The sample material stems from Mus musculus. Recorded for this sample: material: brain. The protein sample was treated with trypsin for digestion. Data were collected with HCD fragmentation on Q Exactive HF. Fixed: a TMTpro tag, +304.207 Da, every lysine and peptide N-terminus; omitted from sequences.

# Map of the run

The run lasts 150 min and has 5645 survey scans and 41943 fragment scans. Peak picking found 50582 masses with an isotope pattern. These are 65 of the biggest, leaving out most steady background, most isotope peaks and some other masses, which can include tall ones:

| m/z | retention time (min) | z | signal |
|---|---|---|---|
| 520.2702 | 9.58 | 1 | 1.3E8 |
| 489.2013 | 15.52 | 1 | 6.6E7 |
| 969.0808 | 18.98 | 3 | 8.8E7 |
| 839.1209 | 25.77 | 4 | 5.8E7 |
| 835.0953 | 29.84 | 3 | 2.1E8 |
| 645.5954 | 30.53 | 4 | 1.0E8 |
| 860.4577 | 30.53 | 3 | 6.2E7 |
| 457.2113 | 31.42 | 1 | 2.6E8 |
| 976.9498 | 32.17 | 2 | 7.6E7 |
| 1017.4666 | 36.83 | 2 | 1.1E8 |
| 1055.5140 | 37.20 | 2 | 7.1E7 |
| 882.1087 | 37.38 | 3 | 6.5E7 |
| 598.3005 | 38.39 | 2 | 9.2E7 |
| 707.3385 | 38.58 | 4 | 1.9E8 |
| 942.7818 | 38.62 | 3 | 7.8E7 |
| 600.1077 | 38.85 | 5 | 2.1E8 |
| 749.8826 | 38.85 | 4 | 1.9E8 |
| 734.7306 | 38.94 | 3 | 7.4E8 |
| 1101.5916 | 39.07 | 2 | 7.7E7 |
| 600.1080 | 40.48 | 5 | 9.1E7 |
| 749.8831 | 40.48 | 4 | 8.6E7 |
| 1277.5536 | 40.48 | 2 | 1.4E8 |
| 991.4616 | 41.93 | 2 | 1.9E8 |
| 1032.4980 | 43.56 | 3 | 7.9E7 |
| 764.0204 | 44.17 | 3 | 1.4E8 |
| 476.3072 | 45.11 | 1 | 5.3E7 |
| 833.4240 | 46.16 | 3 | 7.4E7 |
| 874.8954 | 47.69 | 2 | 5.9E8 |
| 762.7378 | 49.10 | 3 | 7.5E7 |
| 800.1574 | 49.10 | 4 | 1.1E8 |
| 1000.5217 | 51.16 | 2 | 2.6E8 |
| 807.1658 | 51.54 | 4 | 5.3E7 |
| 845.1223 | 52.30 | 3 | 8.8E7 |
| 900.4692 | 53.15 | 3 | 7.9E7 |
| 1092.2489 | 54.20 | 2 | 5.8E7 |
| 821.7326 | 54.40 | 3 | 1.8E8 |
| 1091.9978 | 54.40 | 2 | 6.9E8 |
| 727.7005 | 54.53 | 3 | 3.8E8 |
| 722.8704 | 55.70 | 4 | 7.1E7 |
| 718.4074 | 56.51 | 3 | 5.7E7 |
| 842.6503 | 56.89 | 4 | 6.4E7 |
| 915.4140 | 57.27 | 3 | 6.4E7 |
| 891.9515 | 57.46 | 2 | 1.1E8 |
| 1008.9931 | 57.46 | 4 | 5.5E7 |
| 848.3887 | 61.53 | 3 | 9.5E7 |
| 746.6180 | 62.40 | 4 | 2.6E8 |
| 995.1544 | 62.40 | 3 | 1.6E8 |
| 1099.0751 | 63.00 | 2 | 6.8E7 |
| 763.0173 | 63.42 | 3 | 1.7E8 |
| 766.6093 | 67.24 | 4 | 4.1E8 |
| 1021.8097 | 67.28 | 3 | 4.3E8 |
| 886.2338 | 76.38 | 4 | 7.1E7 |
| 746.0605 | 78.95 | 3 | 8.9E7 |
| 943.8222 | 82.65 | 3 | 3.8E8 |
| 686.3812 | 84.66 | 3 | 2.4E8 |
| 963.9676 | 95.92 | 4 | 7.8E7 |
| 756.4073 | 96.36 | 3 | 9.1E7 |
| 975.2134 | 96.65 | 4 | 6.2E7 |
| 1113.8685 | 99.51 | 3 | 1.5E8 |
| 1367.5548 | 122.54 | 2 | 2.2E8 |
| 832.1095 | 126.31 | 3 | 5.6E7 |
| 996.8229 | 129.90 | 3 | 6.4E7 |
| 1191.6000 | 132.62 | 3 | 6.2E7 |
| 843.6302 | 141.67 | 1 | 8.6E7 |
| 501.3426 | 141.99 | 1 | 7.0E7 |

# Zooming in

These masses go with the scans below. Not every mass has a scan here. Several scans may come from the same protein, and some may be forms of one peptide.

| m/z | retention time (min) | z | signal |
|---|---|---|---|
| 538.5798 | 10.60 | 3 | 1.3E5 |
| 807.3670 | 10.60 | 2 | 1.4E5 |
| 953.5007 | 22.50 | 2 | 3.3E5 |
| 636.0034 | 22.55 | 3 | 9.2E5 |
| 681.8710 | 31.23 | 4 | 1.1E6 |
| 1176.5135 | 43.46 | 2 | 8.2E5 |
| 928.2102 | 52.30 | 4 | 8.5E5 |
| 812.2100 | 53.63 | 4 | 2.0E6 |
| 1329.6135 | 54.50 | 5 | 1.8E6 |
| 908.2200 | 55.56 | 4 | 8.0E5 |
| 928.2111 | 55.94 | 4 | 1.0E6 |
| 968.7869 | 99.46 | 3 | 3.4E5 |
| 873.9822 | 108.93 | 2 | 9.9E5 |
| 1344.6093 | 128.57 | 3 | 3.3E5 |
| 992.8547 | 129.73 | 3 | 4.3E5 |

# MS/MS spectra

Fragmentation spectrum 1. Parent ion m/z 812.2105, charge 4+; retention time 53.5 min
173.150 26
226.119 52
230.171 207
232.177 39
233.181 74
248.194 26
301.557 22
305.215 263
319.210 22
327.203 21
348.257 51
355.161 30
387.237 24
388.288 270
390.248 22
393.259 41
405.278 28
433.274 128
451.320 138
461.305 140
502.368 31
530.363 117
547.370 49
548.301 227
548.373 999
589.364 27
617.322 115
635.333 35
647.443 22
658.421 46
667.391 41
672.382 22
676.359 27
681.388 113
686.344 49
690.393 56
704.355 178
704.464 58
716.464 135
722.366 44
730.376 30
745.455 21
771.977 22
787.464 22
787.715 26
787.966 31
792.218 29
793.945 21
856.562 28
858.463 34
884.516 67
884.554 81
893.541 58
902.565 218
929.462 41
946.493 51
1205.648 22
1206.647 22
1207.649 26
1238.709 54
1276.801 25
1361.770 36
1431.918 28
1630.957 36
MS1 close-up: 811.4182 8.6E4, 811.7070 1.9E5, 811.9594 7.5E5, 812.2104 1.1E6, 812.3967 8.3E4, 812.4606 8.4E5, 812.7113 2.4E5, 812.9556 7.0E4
Fragment assignments: y1 +K = 451.32; y2 +P = 548.37; y3 +V = 647.44; y4 +G = 704.46; y6 +PT = 902.57; y8 +PK = 1431.92; y8 2+ = 716.46; y11 2+ +PQE = 893.54; b1 +Q = 433.27; b2 +D = 548.30; b3 +S = 635.33; b7 2+ = 730.38; y2-H2O = 530.36; y6-H2O = 884.55; y9-H2O 2+ = 771.98; b3-H2O = 617.32; b4-H3PO4 = 704.36; b6-H3PO4 = 929.46; b7-H3PO4 = 1361.77; b7-H3PO4 2+ = 681.39; b9-H3PO4 2+ = 793.95; b10-H3PO4 2+ = 858.46; a1 = 405.28; precursor-H3PO4 4+ = 787.46; internal PQ = 226.12; internal PQE = 355.16; internal PQK = 658.42; internal PQEPK = 884.52; whole tag = 305.22; precursor-H3PO4 4+ isotope = 787.72; precursor-H3PO4 4+ 2nd isotope = 787.97
Proposed peptides:
  QDSS[Phospho]PQKPQEPKPTGVPK at M+1 [good]
Protein: Nicotinamide/nicotinic acid mononucleotide adenylyltransferase 1 (Nmnat1, Q9EPA7)

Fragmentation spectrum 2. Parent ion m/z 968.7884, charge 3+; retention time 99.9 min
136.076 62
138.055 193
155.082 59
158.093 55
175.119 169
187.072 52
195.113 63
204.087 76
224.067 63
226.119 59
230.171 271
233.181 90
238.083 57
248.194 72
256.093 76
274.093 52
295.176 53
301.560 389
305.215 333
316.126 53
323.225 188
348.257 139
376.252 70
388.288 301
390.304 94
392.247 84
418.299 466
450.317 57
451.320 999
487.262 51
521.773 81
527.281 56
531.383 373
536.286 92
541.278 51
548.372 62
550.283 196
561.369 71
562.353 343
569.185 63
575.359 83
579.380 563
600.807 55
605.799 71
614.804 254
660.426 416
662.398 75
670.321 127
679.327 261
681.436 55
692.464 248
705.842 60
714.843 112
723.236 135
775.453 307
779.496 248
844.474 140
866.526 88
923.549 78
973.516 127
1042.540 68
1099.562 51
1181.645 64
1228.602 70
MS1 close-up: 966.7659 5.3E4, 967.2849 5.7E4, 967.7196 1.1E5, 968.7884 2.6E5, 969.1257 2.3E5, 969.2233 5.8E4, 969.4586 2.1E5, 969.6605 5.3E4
Fragment assignments: y1 +K = 451.32; y2 +Q = 579.38; y3 +L = 692.46; y4 +S = 779.50; y5 +S = 866.53; y6 +G = 923.55; y9 +GSN = 1181.65; b1 +L = 418.30; b2 +L = 531.38; b3 +E = 660.43; b4 +D = 775.45; y2-H2O = 561.37; y2-NH3 = 562.35; b5-H3PO4 = 844.47; b6-H3PO4 = 973.52; a1 = 390.30; internal GE = 187.07; internal GSNG = 316.13; whole tag = 305.22
Proposed peptides:
  LLEDS[Phospho]ES[Phospho]GEEAVGSNGSSLQK [good]
Protein: Pre-mRNA-splicing factor ATP-dependent RNA helicase DHX16 (Dhx16, Q921Y1)

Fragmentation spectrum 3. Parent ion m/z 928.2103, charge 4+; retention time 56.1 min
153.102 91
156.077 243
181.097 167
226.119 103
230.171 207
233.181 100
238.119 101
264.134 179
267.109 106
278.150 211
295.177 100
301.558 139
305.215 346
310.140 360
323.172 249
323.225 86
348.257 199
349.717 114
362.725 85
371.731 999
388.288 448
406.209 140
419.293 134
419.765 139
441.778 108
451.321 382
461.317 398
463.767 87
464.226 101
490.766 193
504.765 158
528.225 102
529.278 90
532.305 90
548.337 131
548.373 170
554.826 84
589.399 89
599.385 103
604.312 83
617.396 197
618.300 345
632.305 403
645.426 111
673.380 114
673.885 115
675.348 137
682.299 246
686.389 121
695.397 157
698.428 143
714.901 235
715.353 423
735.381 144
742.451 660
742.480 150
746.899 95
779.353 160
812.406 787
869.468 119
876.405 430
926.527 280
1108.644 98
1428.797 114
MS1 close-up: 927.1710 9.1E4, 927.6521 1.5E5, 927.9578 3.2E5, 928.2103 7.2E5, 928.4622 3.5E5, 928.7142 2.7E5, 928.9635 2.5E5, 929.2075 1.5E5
Fragment assignments: y1 +H = 156.08; y4 +PM[Oxidation]Q = 528.23; y6 +PG = 682.30; y7 +P = 779.35; y8 +P = 876.41; y11 2+ +PSK = 746.90; b1 +R = 461.32; b6 2+ = 504.77; y2-NH3 = 267.11; y4-CH4SO = 464.23; y6-CH4SO = 618.30; y7-CH4SO = 715.35; y8-CH4SO = 812.41; y11-CH4SO = 1428.80; y11-CH4SO 2+ = 714.90; b4-H3PO4 = 742.45; b4-H3PO4 2+ = 371.73; b8-H3PO4 = 1108.64; b8-H3PO4 2+ = 554.83; internal PPD = 310.14; internal PPQ = 323.17; internal PSK-H2O = 599.39; internal PSK = 617.40; internal PPQPPD = 632.31; internal PPDPSK = 926.53; whole tag = 305.22
Proposed peptides:
  RPTT[Phospho]PAPTPTT[Phospho]PPQPPDPSKPPPGPM[Oxidation]QH at M+1 [fair]
  RPTT[Phospho]PAPTPT[Phospho]TPPQPPDPSKPPPGPM[Oxidation]QH at M+1 [speculative]
Protein: E3 ubiquitin-protein ligase PPP1R11 (Ppp1r11, A5A4Y9), if the peptide is right

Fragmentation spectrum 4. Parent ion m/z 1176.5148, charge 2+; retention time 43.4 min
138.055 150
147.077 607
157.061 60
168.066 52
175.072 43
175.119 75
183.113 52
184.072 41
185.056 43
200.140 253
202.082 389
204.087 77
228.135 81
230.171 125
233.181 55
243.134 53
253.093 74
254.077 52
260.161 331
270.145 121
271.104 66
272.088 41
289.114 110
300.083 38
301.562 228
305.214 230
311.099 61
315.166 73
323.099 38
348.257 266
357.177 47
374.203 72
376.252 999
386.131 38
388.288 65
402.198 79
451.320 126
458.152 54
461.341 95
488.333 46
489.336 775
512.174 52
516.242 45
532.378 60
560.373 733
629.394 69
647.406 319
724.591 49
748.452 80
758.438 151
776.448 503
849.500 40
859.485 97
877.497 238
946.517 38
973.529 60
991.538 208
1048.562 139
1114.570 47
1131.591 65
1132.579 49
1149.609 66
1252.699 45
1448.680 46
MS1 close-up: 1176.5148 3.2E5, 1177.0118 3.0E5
Fragment assignments: y1 +Q = 147.08; y2 +I = 260.16; y3 +N = 374.20; b1 +A = 376.25; b2 +L = 489.34; b3 +A = 560.37; b4 +S = 647.41; b5 +E = 776.45; b6 +T = 877.50; b7 +N = 991.54; b8 +G = 1048.56; b9 +T = 1149.61; y2-NH3 = 243.13; y3-NH3 = 357.18; b4-H2O = 629.39; b5-H2O = 758.44; b6-H2O = 859.49; b7-H2O = 973.53; b9-H2O = 1131.59; b9-NH3 = 1132.58; b12-H3PO4 = 1448.68; a1 = 348.26; a2 = 461.34; a3 = 532.38; a5 = 748.45; a6 = 849.50; internal SS-H2O = 157.06; internal SS = 175.07; internal SN-H2O = 184.07; internal NI-CO = 200.14; internal SN = 202.08; internal NI = 228.14; internal SNS-H2O = 271.10; internal SNS = 289.11; internal SNI = 315.17; internal SSNI = 402.20; whole tag = 305.21
Proposed peptides:
  ALASETNGTDS[Phospho]N[Deamidated]GSNSSNIQ [good]
Protein: Protein phosphatase 3 catalytic subunit alpha (Ppp3ca, P63328)

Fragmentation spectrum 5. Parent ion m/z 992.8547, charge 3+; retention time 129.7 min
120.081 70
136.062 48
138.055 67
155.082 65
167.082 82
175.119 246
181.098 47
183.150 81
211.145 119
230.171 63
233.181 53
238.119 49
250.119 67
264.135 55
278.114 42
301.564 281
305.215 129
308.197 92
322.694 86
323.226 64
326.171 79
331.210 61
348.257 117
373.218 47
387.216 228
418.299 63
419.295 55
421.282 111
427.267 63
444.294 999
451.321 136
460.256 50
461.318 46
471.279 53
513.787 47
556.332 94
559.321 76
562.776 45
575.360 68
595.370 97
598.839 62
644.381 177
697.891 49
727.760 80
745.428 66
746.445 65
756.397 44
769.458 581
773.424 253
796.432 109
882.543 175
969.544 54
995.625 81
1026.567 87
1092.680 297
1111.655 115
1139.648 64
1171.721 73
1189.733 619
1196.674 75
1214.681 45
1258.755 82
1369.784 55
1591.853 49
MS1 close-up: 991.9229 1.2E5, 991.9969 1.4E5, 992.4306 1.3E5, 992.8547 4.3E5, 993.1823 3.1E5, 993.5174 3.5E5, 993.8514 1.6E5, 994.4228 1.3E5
Fragment assignments: y1 +R = 175.12; y3 +GV = 331.21; y4 +L = 444.29; y5 +D = 559.32; y7 +PL = 769.46; y8 +L = 882.54; y9 +L = 995.63; y10 +P = 1092.68; y11 +P = 1189.73; y11 2+ = 595.37; b1 +R = 461.32; b2 +N = 575.36; b7 2+ = 562.78; y4-NH3 = 427.27; y11-H2O = 1171.72; y12-H3PO4 = 1258.76; b3-H3PO4 = 644.38; b3-H3PO4 2+ = 322.69; b4-H3PO4 = 773.42; b4-H3PO4 2+ = 387.22; b6-H3PO4 = 969.54; b7-H3PO4 = 1026.57; b7-H3PO4 2+ = 513.79; b8-H3PO4 = 1139.65; b9-H3PO4 = 1196.67; b9-H3PO4 2+ = 598.84; b11-H3PO4 2+ = 697.89; internal GP = 155.08; internal PL-CO = 183.15; internal PL = 211.15; internal PPL = 308.20; internal EPV = 326.17; internal PPLL = 421.28; whole tag = 305.22
Proposed peptides:
  RNS[Phospho]EPVGLGPTQS[Phospho]PPLLPLDLGVR [good]
Protein: FH2 domain-containing protein 1 (Fhdc1, Q3ULZ2)

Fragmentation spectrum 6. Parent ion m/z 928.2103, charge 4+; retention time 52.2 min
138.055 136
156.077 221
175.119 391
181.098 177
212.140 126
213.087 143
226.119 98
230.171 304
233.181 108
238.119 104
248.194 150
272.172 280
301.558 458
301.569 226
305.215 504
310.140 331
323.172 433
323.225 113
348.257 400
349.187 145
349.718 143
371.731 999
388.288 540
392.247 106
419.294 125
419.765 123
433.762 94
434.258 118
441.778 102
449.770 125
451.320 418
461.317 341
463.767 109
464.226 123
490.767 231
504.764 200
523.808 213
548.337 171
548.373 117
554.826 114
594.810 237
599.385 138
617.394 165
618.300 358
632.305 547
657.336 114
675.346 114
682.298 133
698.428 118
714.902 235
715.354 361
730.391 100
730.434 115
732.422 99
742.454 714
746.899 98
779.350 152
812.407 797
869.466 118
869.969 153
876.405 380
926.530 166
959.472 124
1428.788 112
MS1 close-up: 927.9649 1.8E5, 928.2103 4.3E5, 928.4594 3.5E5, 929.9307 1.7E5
Fragment assignments: y1 +H = 156.08; y6 = 682.30; y7 +P = 779.35; y8 +P = 876.41; y11 2+ +PSK = 746.90; b1 +R = 461.32; b6 2+ = 504.76; y4-CH4SO = 464.23; y6-CH4SO = 618.30; y7-CH4SO = 715.35; y8-CH4SO = 812.41; y11-CH4SO = 1428.79; y11-CH4SO 2+ = 714.90; b4-H3PO4 = 742.45; b4-H3PO4 2+ = 371.73; b8-H3PO4 2+ = 594.81; internal PPD = 310.14; internal PPQ = 323.17; internal PPPG = 349.19; internal PSK-H2O = 599.39; internal PSK = 617.39; internal PPQPPD = 632.31; internal DPSK = 732.42; internal PPDPSK = 926.53; whole tag = 305.22
Proposed peptides:
  RPTT[Phospho]PAPT[Phospho]PTTPPQPPDPSKPPPGPM[Oxidation]QH at M+1 [tentative]
  RPTT[Phospho]PAPTPTT[Phospho]PPQPPDPSKPPPGPM[Oxidation]QH at M+1 [speculative]
  RPTT[Phospho]PAPTPT[Phospho]TPPQPPDPSKPPPGPM[Oxidation]QH at M+1 [speculative]
Protein: E3 ubiquitin-protein ligase PPP1R11 (Ppp1r11, A5A4Y9), if the peptide is right

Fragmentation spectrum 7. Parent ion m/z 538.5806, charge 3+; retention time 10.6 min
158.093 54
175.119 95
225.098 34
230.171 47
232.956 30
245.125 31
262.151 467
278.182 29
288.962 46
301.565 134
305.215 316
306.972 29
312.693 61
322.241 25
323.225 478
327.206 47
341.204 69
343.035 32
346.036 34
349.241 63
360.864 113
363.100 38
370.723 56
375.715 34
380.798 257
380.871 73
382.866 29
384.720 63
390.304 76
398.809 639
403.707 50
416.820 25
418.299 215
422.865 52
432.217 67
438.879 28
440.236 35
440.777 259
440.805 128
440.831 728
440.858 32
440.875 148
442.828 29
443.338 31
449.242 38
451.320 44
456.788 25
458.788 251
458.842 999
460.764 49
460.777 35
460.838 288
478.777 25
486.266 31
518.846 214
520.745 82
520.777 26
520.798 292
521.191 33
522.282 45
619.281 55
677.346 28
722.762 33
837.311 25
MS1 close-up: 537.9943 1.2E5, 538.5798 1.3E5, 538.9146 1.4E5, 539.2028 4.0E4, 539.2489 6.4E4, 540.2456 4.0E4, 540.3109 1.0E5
Fragment assignments: y1 +R = 175.12; y2 +S = 262.15; y6 = 619.28; b1 +L = 418.30; b2 2+ +H = 278.18; y1-NH3 = 158.09; y2-NH3 = 245.13; y10-H2O 2+ = 521.19; b3-H3PO4 2+ = 312.69; b4-H3PO4 2+ = 341.20; b5-H3PO4 2+ = 384.72; b6-H3PO4 2+ = 449.24; a1 = 390.30; whole tag = 305.22
Proposed peptides:
  LHS[Phospho]GSEGQGDSR [firm]
Protein: Rap1 GTPase-activating protein 2 (Rap1gap2, Q5SVL6)

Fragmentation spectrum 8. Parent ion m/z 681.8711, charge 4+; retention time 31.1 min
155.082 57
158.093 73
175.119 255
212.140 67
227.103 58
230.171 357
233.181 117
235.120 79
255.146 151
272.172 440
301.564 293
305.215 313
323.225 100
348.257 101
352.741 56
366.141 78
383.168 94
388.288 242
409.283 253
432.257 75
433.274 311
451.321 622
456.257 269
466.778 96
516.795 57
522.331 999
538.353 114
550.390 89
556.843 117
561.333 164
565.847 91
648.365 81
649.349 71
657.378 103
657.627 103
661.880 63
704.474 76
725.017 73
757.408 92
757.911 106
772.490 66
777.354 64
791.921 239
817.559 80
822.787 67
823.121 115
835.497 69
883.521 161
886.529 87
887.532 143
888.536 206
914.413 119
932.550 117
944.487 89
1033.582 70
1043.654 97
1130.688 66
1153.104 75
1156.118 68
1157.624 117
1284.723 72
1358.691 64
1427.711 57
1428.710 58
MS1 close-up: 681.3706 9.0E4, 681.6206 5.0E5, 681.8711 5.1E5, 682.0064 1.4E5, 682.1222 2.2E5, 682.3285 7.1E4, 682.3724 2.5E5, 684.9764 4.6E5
Fragment assignments: y1 +R = 175.12; y2 +P = 272.17; y3 +K = 704.47; y3 2+ = 352.74; y4 +L = 817.56; y4 2+ = 409.28; y6 +PE = 1043.65; y6 2+ = 522.33; b1 +Q = 433.27; b2 +Q = 561.33; b3 +S = 648.37; b9 2+ = 757.41; y1-NH3 = 158.09; y2-NH3 = 255.15; y7-H3PO4 2+ = 556.84; y9-H3PO4 = 1284.72; b10-H3PO4 2+ = 791.92; internal PELK = 772.49; whole tag = 305.22; b9 2+ isotope = 757.91
Proposed peptides:
  QQSSSSKGDS[Phospho]PELKPR at M+1 [tentative]
  QQSS[Phospho]SSKGDSPELKPR at M+1 [speculative]
  QQSSS[Phospho]SKGDSPELKPR at M+1 [speculative]
  QQSSSS[Phospho]KGDSPELKPR at M+1 [speculative]
Protein: Disabled homolog 2-interacting protein (Dab2ip, Q3UHC7)

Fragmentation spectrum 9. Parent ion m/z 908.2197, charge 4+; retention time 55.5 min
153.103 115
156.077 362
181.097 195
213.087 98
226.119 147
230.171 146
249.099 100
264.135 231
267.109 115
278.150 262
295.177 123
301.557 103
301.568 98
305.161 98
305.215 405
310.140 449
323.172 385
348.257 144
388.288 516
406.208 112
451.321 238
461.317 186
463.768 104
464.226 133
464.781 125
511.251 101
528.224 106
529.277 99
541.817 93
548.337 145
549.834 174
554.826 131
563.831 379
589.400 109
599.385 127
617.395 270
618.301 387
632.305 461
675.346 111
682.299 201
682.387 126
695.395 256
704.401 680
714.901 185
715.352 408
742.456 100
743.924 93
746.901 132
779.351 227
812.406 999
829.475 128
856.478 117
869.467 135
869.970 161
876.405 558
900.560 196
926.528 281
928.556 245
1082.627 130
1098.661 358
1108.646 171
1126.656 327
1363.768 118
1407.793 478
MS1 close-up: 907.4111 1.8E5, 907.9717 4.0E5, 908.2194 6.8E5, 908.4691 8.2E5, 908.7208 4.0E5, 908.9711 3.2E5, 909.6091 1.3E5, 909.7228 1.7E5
Fragment assignments: y1 +H = 156.08; y4 +PM[Oxidation]Q = 528.22; y6 +PG = 682.30; y7 +P = 779.35; y8 +P = 876.41; y11 2+ +PSK = 746.90; b1 +R = 461.32; b6 = 928.56; b6 2+ = 464.78; b8 +PT = 1126.66; b8 2+ = 563.83; y2-NH3 = 267.11; y4-CH4SO = 464.23; y6-CH4SO = 618.30; y7-CH4SO = 715.35; y8-CH4SO = 812.41; y11-CH4SO 2+ = 714.90; b4-H2O = 742.46; b8-H2O = 1108.65; b8-H2O 2+ = 554.83; b11-H3PO4 = 1407.79; b11-H3PO4 2+ = 704.40; a6 = 900.56; a8 = 1098.66; internal PPD = 310.14; internal PPQ = 323.17; internal PSK-H2O = 599.39; internal PSK = 617.40; internal PPQPPD = 632.31; internal PDPSK = 829.48; internal PPDPSK = 926.53; whole tag = 305.22
Proposed peptides:
  RPTTPAPTPTT[Phospho]PPQPPDPSKPPPGPM[Oxidation]QH at M+1 [fair]
  RPTTPAPTPT[Phospho]TPPQPPDPSKPPPGPM[Oxidation]QH at M+1 [speculative]
Protein: E3 ubiquitin-protein ligase PPP1R11 (Ppp1r11, A5A4Y9)

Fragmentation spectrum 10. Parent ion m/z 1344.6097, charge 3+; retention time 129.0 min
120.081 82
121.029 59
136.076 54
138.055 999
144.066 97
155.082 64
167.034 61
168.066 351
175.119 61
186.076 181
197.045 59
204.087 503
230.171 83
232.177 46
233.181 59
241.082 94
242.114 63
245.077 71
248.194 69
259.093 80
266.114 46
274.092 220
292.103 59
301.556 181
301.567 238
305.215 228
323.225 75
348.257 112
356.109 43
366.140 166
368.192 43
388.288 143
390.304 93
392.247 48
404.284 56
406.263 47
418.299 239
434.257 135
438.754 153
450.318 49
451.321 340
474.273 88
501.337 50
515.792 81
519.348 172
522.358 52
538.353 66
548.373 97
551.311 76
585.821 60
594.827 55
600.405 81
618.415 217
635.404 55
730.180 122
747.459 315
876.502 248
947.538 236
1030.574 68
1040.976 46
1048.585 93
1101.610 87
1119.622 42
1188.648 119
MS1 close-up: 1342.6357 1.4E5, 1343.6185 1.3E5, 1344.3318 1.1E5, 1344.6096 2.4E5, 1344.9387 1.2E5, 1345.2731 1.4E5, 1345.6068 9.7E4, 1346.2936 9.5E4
Fragment assignments: b1 +L = 418.30; b2 +T = 519.35; b3 +V = 618.42; b4 +E = 747.46; b5 +E = 876.50; b6 +A = 947.54; b7 +T = 1048.59; b8 +A = 1119.62; b2-H2O = 501.34; b3-H2O = 600.41; b7-H2O = 1030.57; b8-H2O = 1101.61; b9-H3PO4 = 1188.65; a1 = 390.30; whole tag = 305.22
Proposed peptides:
  LTVEEATAS[Phospho]VSEGGGLQGISMKDSDEEDEEDD at M+1 [tentative]
  LTVEEAT[Phospho]ASVSEGGGLQGISMKDSDEEDEEDD at M+1 [speculative]
  LTVEEATASVSEGGGLQGISMKDS[Phospho]DEEDEEDD at M+1 [speculative]
  LTVEEATASVSEGGGLQGIS[Phospho]MKDSDEEDEEDD at M+1 [speculative]
Protein: Calcium-dependent secretion activator 1 (Cadps, Q80TJ1)

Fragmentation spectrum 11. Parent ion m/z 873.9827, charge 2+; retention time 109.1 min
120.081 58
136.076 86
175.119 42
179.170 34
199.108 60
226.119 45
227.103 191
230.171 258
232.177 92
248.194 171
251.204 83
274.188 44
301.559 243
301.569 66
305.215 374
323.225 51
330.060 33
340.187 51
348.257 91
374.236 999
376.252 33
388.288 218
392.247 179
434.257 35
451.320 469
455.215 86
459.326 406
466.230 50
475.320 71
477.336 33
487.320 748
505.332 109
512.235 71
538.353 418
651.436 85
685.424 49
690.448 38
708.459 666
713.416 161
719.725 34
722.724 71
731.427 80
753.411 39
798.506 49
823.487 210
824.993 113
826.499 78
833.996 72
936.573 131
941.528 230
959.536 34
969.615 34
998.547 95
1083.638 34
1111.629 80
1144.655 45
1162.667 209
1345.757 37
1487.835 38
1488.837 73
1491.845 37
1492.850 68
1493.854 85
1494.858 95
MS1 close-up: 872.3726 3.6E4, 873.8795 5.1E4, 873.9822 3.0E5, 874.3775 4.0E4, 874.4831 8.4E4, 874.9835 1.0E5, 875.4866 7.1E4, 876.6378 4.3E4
Fragment assignments: y1 +K = 451.32; y2 +S = 538.35; y3 +L = 651.44; y4 +G = 708.46; y5 +D = 823.49; y6 +I = 936.57; y8 +PE = 1162.67; y4-H2O = 690.45; y8-H2O = 1144.66; b2-H3PO4 = 487.32; b4-H3PO4 = 713.42; b5-H3PO4 = 826.50; b6-H3PO4 = 941.53; b7-H3PO4 = 998.55; b8-H3PO4 = 1111.63; precursor-H3PO4 2+ = 824.99; internal PE-CO = 199.11; internal PE = 227.10; internal LPE = 340.19; internal PEID = 455.22; internal PEIDG = 512.24; whole tag = 305.22
Proposed peptides:
  S[Phospho]LPEIDGLSK [firm]
Protein: Calcium-dependent secretion activator 1 (Cadps, Q80TJ1) (or a close relative)

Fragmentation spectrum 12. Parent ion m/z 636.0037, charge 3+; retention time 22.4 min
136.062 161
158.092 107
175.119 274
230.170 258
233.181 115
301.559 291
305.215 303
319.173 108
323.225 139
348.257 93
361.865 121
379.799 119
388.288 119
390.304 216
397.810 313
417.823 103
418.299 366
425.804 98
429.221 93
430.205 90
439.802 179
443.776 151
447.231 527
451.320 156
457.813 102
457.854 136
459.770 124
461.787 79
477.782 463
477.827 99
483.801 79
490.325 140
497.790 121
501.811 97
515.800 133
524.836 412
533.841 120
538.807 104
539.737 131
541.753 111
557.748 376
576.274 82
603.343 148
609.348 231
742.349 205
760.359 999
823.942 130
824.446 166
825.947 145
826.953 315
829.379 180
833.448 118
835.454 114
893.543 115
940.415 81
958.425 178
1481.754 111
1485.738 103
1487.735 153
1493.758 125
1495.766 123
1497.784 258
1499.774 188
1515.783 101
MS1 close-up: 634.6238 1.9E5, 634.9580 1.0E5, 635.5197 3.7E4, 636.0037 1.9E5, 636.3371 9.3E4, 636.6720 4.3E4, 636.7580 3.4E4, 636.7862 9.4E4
Fragment assignments: y1 +R = 175.12; y3 +GS = 319.17; y4 +Q = 447.23; y5 +E = 576.27; y7 +PS = 760.36; b1 +I = 418.30; b2 2+ +K = 425.80; b3 2+ +E = 490.33; y1-NH3 = 158.09; y4-H2O = 429.22; y4-NH3 = 430.21; y7-H2O = 742.35; y8-H3PO4 = 829.38; y9-H3PO4 = 958.43; b4-H3PO4 2+ = 524.84; a1 = 390.30; precursor-H3PO4 3+ = 603.34; whole tag = 305.22
Proposed peptides:
  IKES[Phospho]PSEQGSR [firm]
Protein: Calmin (Clmn, Q8C5W0)

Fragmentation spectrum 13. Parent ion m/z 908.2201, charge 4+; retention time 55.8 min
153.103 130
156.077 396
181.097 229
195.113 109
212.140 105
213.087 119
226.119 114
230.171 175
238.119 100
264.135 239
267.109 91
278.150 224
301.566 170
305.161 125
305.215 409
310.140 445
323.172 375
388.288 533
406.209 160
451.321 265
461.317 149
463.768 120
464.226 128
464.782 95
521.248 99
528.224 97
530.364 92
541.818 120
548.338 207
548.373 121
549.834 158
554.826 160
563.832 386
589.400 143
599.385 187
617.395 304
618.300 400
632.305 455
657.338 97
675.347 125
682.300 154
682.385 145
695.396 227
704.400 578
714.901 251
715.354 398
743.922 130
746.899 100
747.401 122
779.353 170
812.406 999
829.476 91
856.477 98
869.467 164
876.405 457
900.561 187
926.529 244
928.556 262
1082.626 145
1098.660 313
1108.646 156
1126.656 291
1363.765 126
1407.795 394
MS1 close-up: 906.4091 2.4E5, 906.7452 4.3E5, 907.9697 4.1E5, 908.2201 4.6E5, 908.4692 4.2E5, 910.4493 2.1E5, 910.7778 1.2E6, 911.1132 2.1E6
Fragment assignments: y1 +H = 156.08; y4 +PM[Oxidation]Q = 528.22; y6 +PG = 682.30; y7 +P = 779.35; y8 +P = 876.41; y11 2+ +PSK = 746.90; b1 +R = 461.32; b6 = 928.56; b6 2+ = 464.78; b8 +PT = 1126.66; b8 2+ = 563.83; y2-NH3 = 267.11; y4-CH4SO = 464.23; y5-CH4SO = 521.25; y6-CH4SO = 618.30; y7-CH4SO = 715.35; y8-CH4SO = 812.41; y11-CH4SO 2+ = 714.90; b8-H2O = 1108.65; b8-H2O 2+ = 554.83; b11-H3PO4 = 1407.80; b11-H3PO4 2+ = 704.40; a6 = 900.56; a8 = 1098.66; internal PPD = 310.14; internal PPQ = 323.17; internal PSK-H2O = 599.39; internal PSK = 617.40; internal PPQPPD = 632.31; internal PDPSK = 829.48; internal PPDPSK = 926.53; whole tag = 305.22; y11 2+ isotope = 747.40
Proposed peptides:
  RPTTPAPTPTT[Phospho]PPQPPDPSKPPPGPM[Oxidation]QH at M+1 [fair]
  RPTTPAPTPT[Phospho]TPPQPPDPSKPPPGPM[Oxidation]QH at M+1 [speculative]
Protein: E3 ubiquitin-protein ligase PPP1R11 (Ppp1r11, A5A4Y9)

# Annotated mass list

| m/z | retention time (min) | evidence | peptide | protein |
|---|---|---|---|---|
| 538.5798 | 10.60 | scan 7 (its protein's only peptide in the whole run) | LHS[Phospho]GSEGQGDSR | Rap1gap2 (rests on one peptide) |
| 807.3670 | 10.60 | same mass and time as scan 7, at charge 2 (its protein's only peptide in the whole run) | LHS[Phospho]GSEGQGDSR | Rap1gap2 (rests on one peptide) |
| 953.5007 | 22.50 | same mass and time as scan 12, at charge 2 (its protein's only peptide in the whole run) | IKES[Phospho]PSEQGSR | Clmn (rests on one peptide) |
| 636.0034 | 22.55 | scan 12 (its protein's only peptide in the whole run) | IKES[Phospho]PSEQGSR | Clmn (rests on one peptide) |
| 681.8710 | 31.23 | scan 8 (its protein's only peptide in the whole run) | QQSSSSKGDS[Phospho]PELKPR at M+1 (site uncertain) | Dab2ip (rests on one peptide) |
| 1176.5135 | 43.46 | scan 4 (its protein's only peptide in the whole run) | ALASETNGTDS[Phospho]N[Deamidated]GSNSSNIQ | Ppp3ca (rests on one peptide) |
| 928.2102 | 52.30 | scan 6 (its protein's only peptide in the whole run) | RPTT[Phospho]PAPT[Phospho]PTTPPQPPDPSKPPPGPM[Oxidation]QH at M+1 (uncertain) | Ppp1r11, if the peptide is right (rests on one peptide) |
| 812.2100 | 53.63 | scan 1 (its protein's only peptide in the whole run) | QDSS[Phospho]PQKPQEPKPTGVPK at M+1 | Nmnat1 (rests on one peptide) |
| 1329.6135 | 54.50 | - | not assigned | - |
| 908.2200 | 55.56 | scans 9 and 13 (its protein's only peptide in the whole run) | RPTTPAPTPTT[Phospho]PPQPPDPSKPPPGPM[Oxidation]QH at M+1 (site uncertain) | Ppp1r11 (rests on one peptide) |
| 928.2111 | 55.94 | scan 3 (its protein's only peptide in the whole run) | RPTT[Phospho]PAPTPTT[Phospho]PPQPPDPSKPPPGPM[Oxidation]QH at M+1 (uncertain) | Ppp1r11, if the peptide is right (rests on one peptide) |
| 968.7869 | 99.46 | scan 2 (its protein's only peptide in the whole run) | LLEDS[Phospho]ES[Phospho]GEEAVGSNGSSLQK | Dhx16 (rests on one peptide) |
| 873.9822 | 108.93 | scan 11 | S[Phospho]LPEIDGLSK | Cadps (or a close relative) |
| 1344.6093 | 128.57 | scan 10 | LTVEEATAS[Phospho]VSEGGGLQGISMKDSDEEDEEDD at M+1 (site uncertain) | Cadps |
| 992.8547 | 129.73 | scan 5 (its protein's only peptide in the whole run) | RNS[Phospho]EPVGLGPTQS[Phospho]PPLLPLDLGVR | Fhdc1 (rests on one peptide) |

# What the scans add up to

- Scans 10 and 11: 2 peptides of Calcium-dependent secretion activator 1 (Cadps, Q80TJ1). These scans cover residues 219-228 and 1324-1355 of its 1355 residues. 1 of the peptides could also come from a close relative.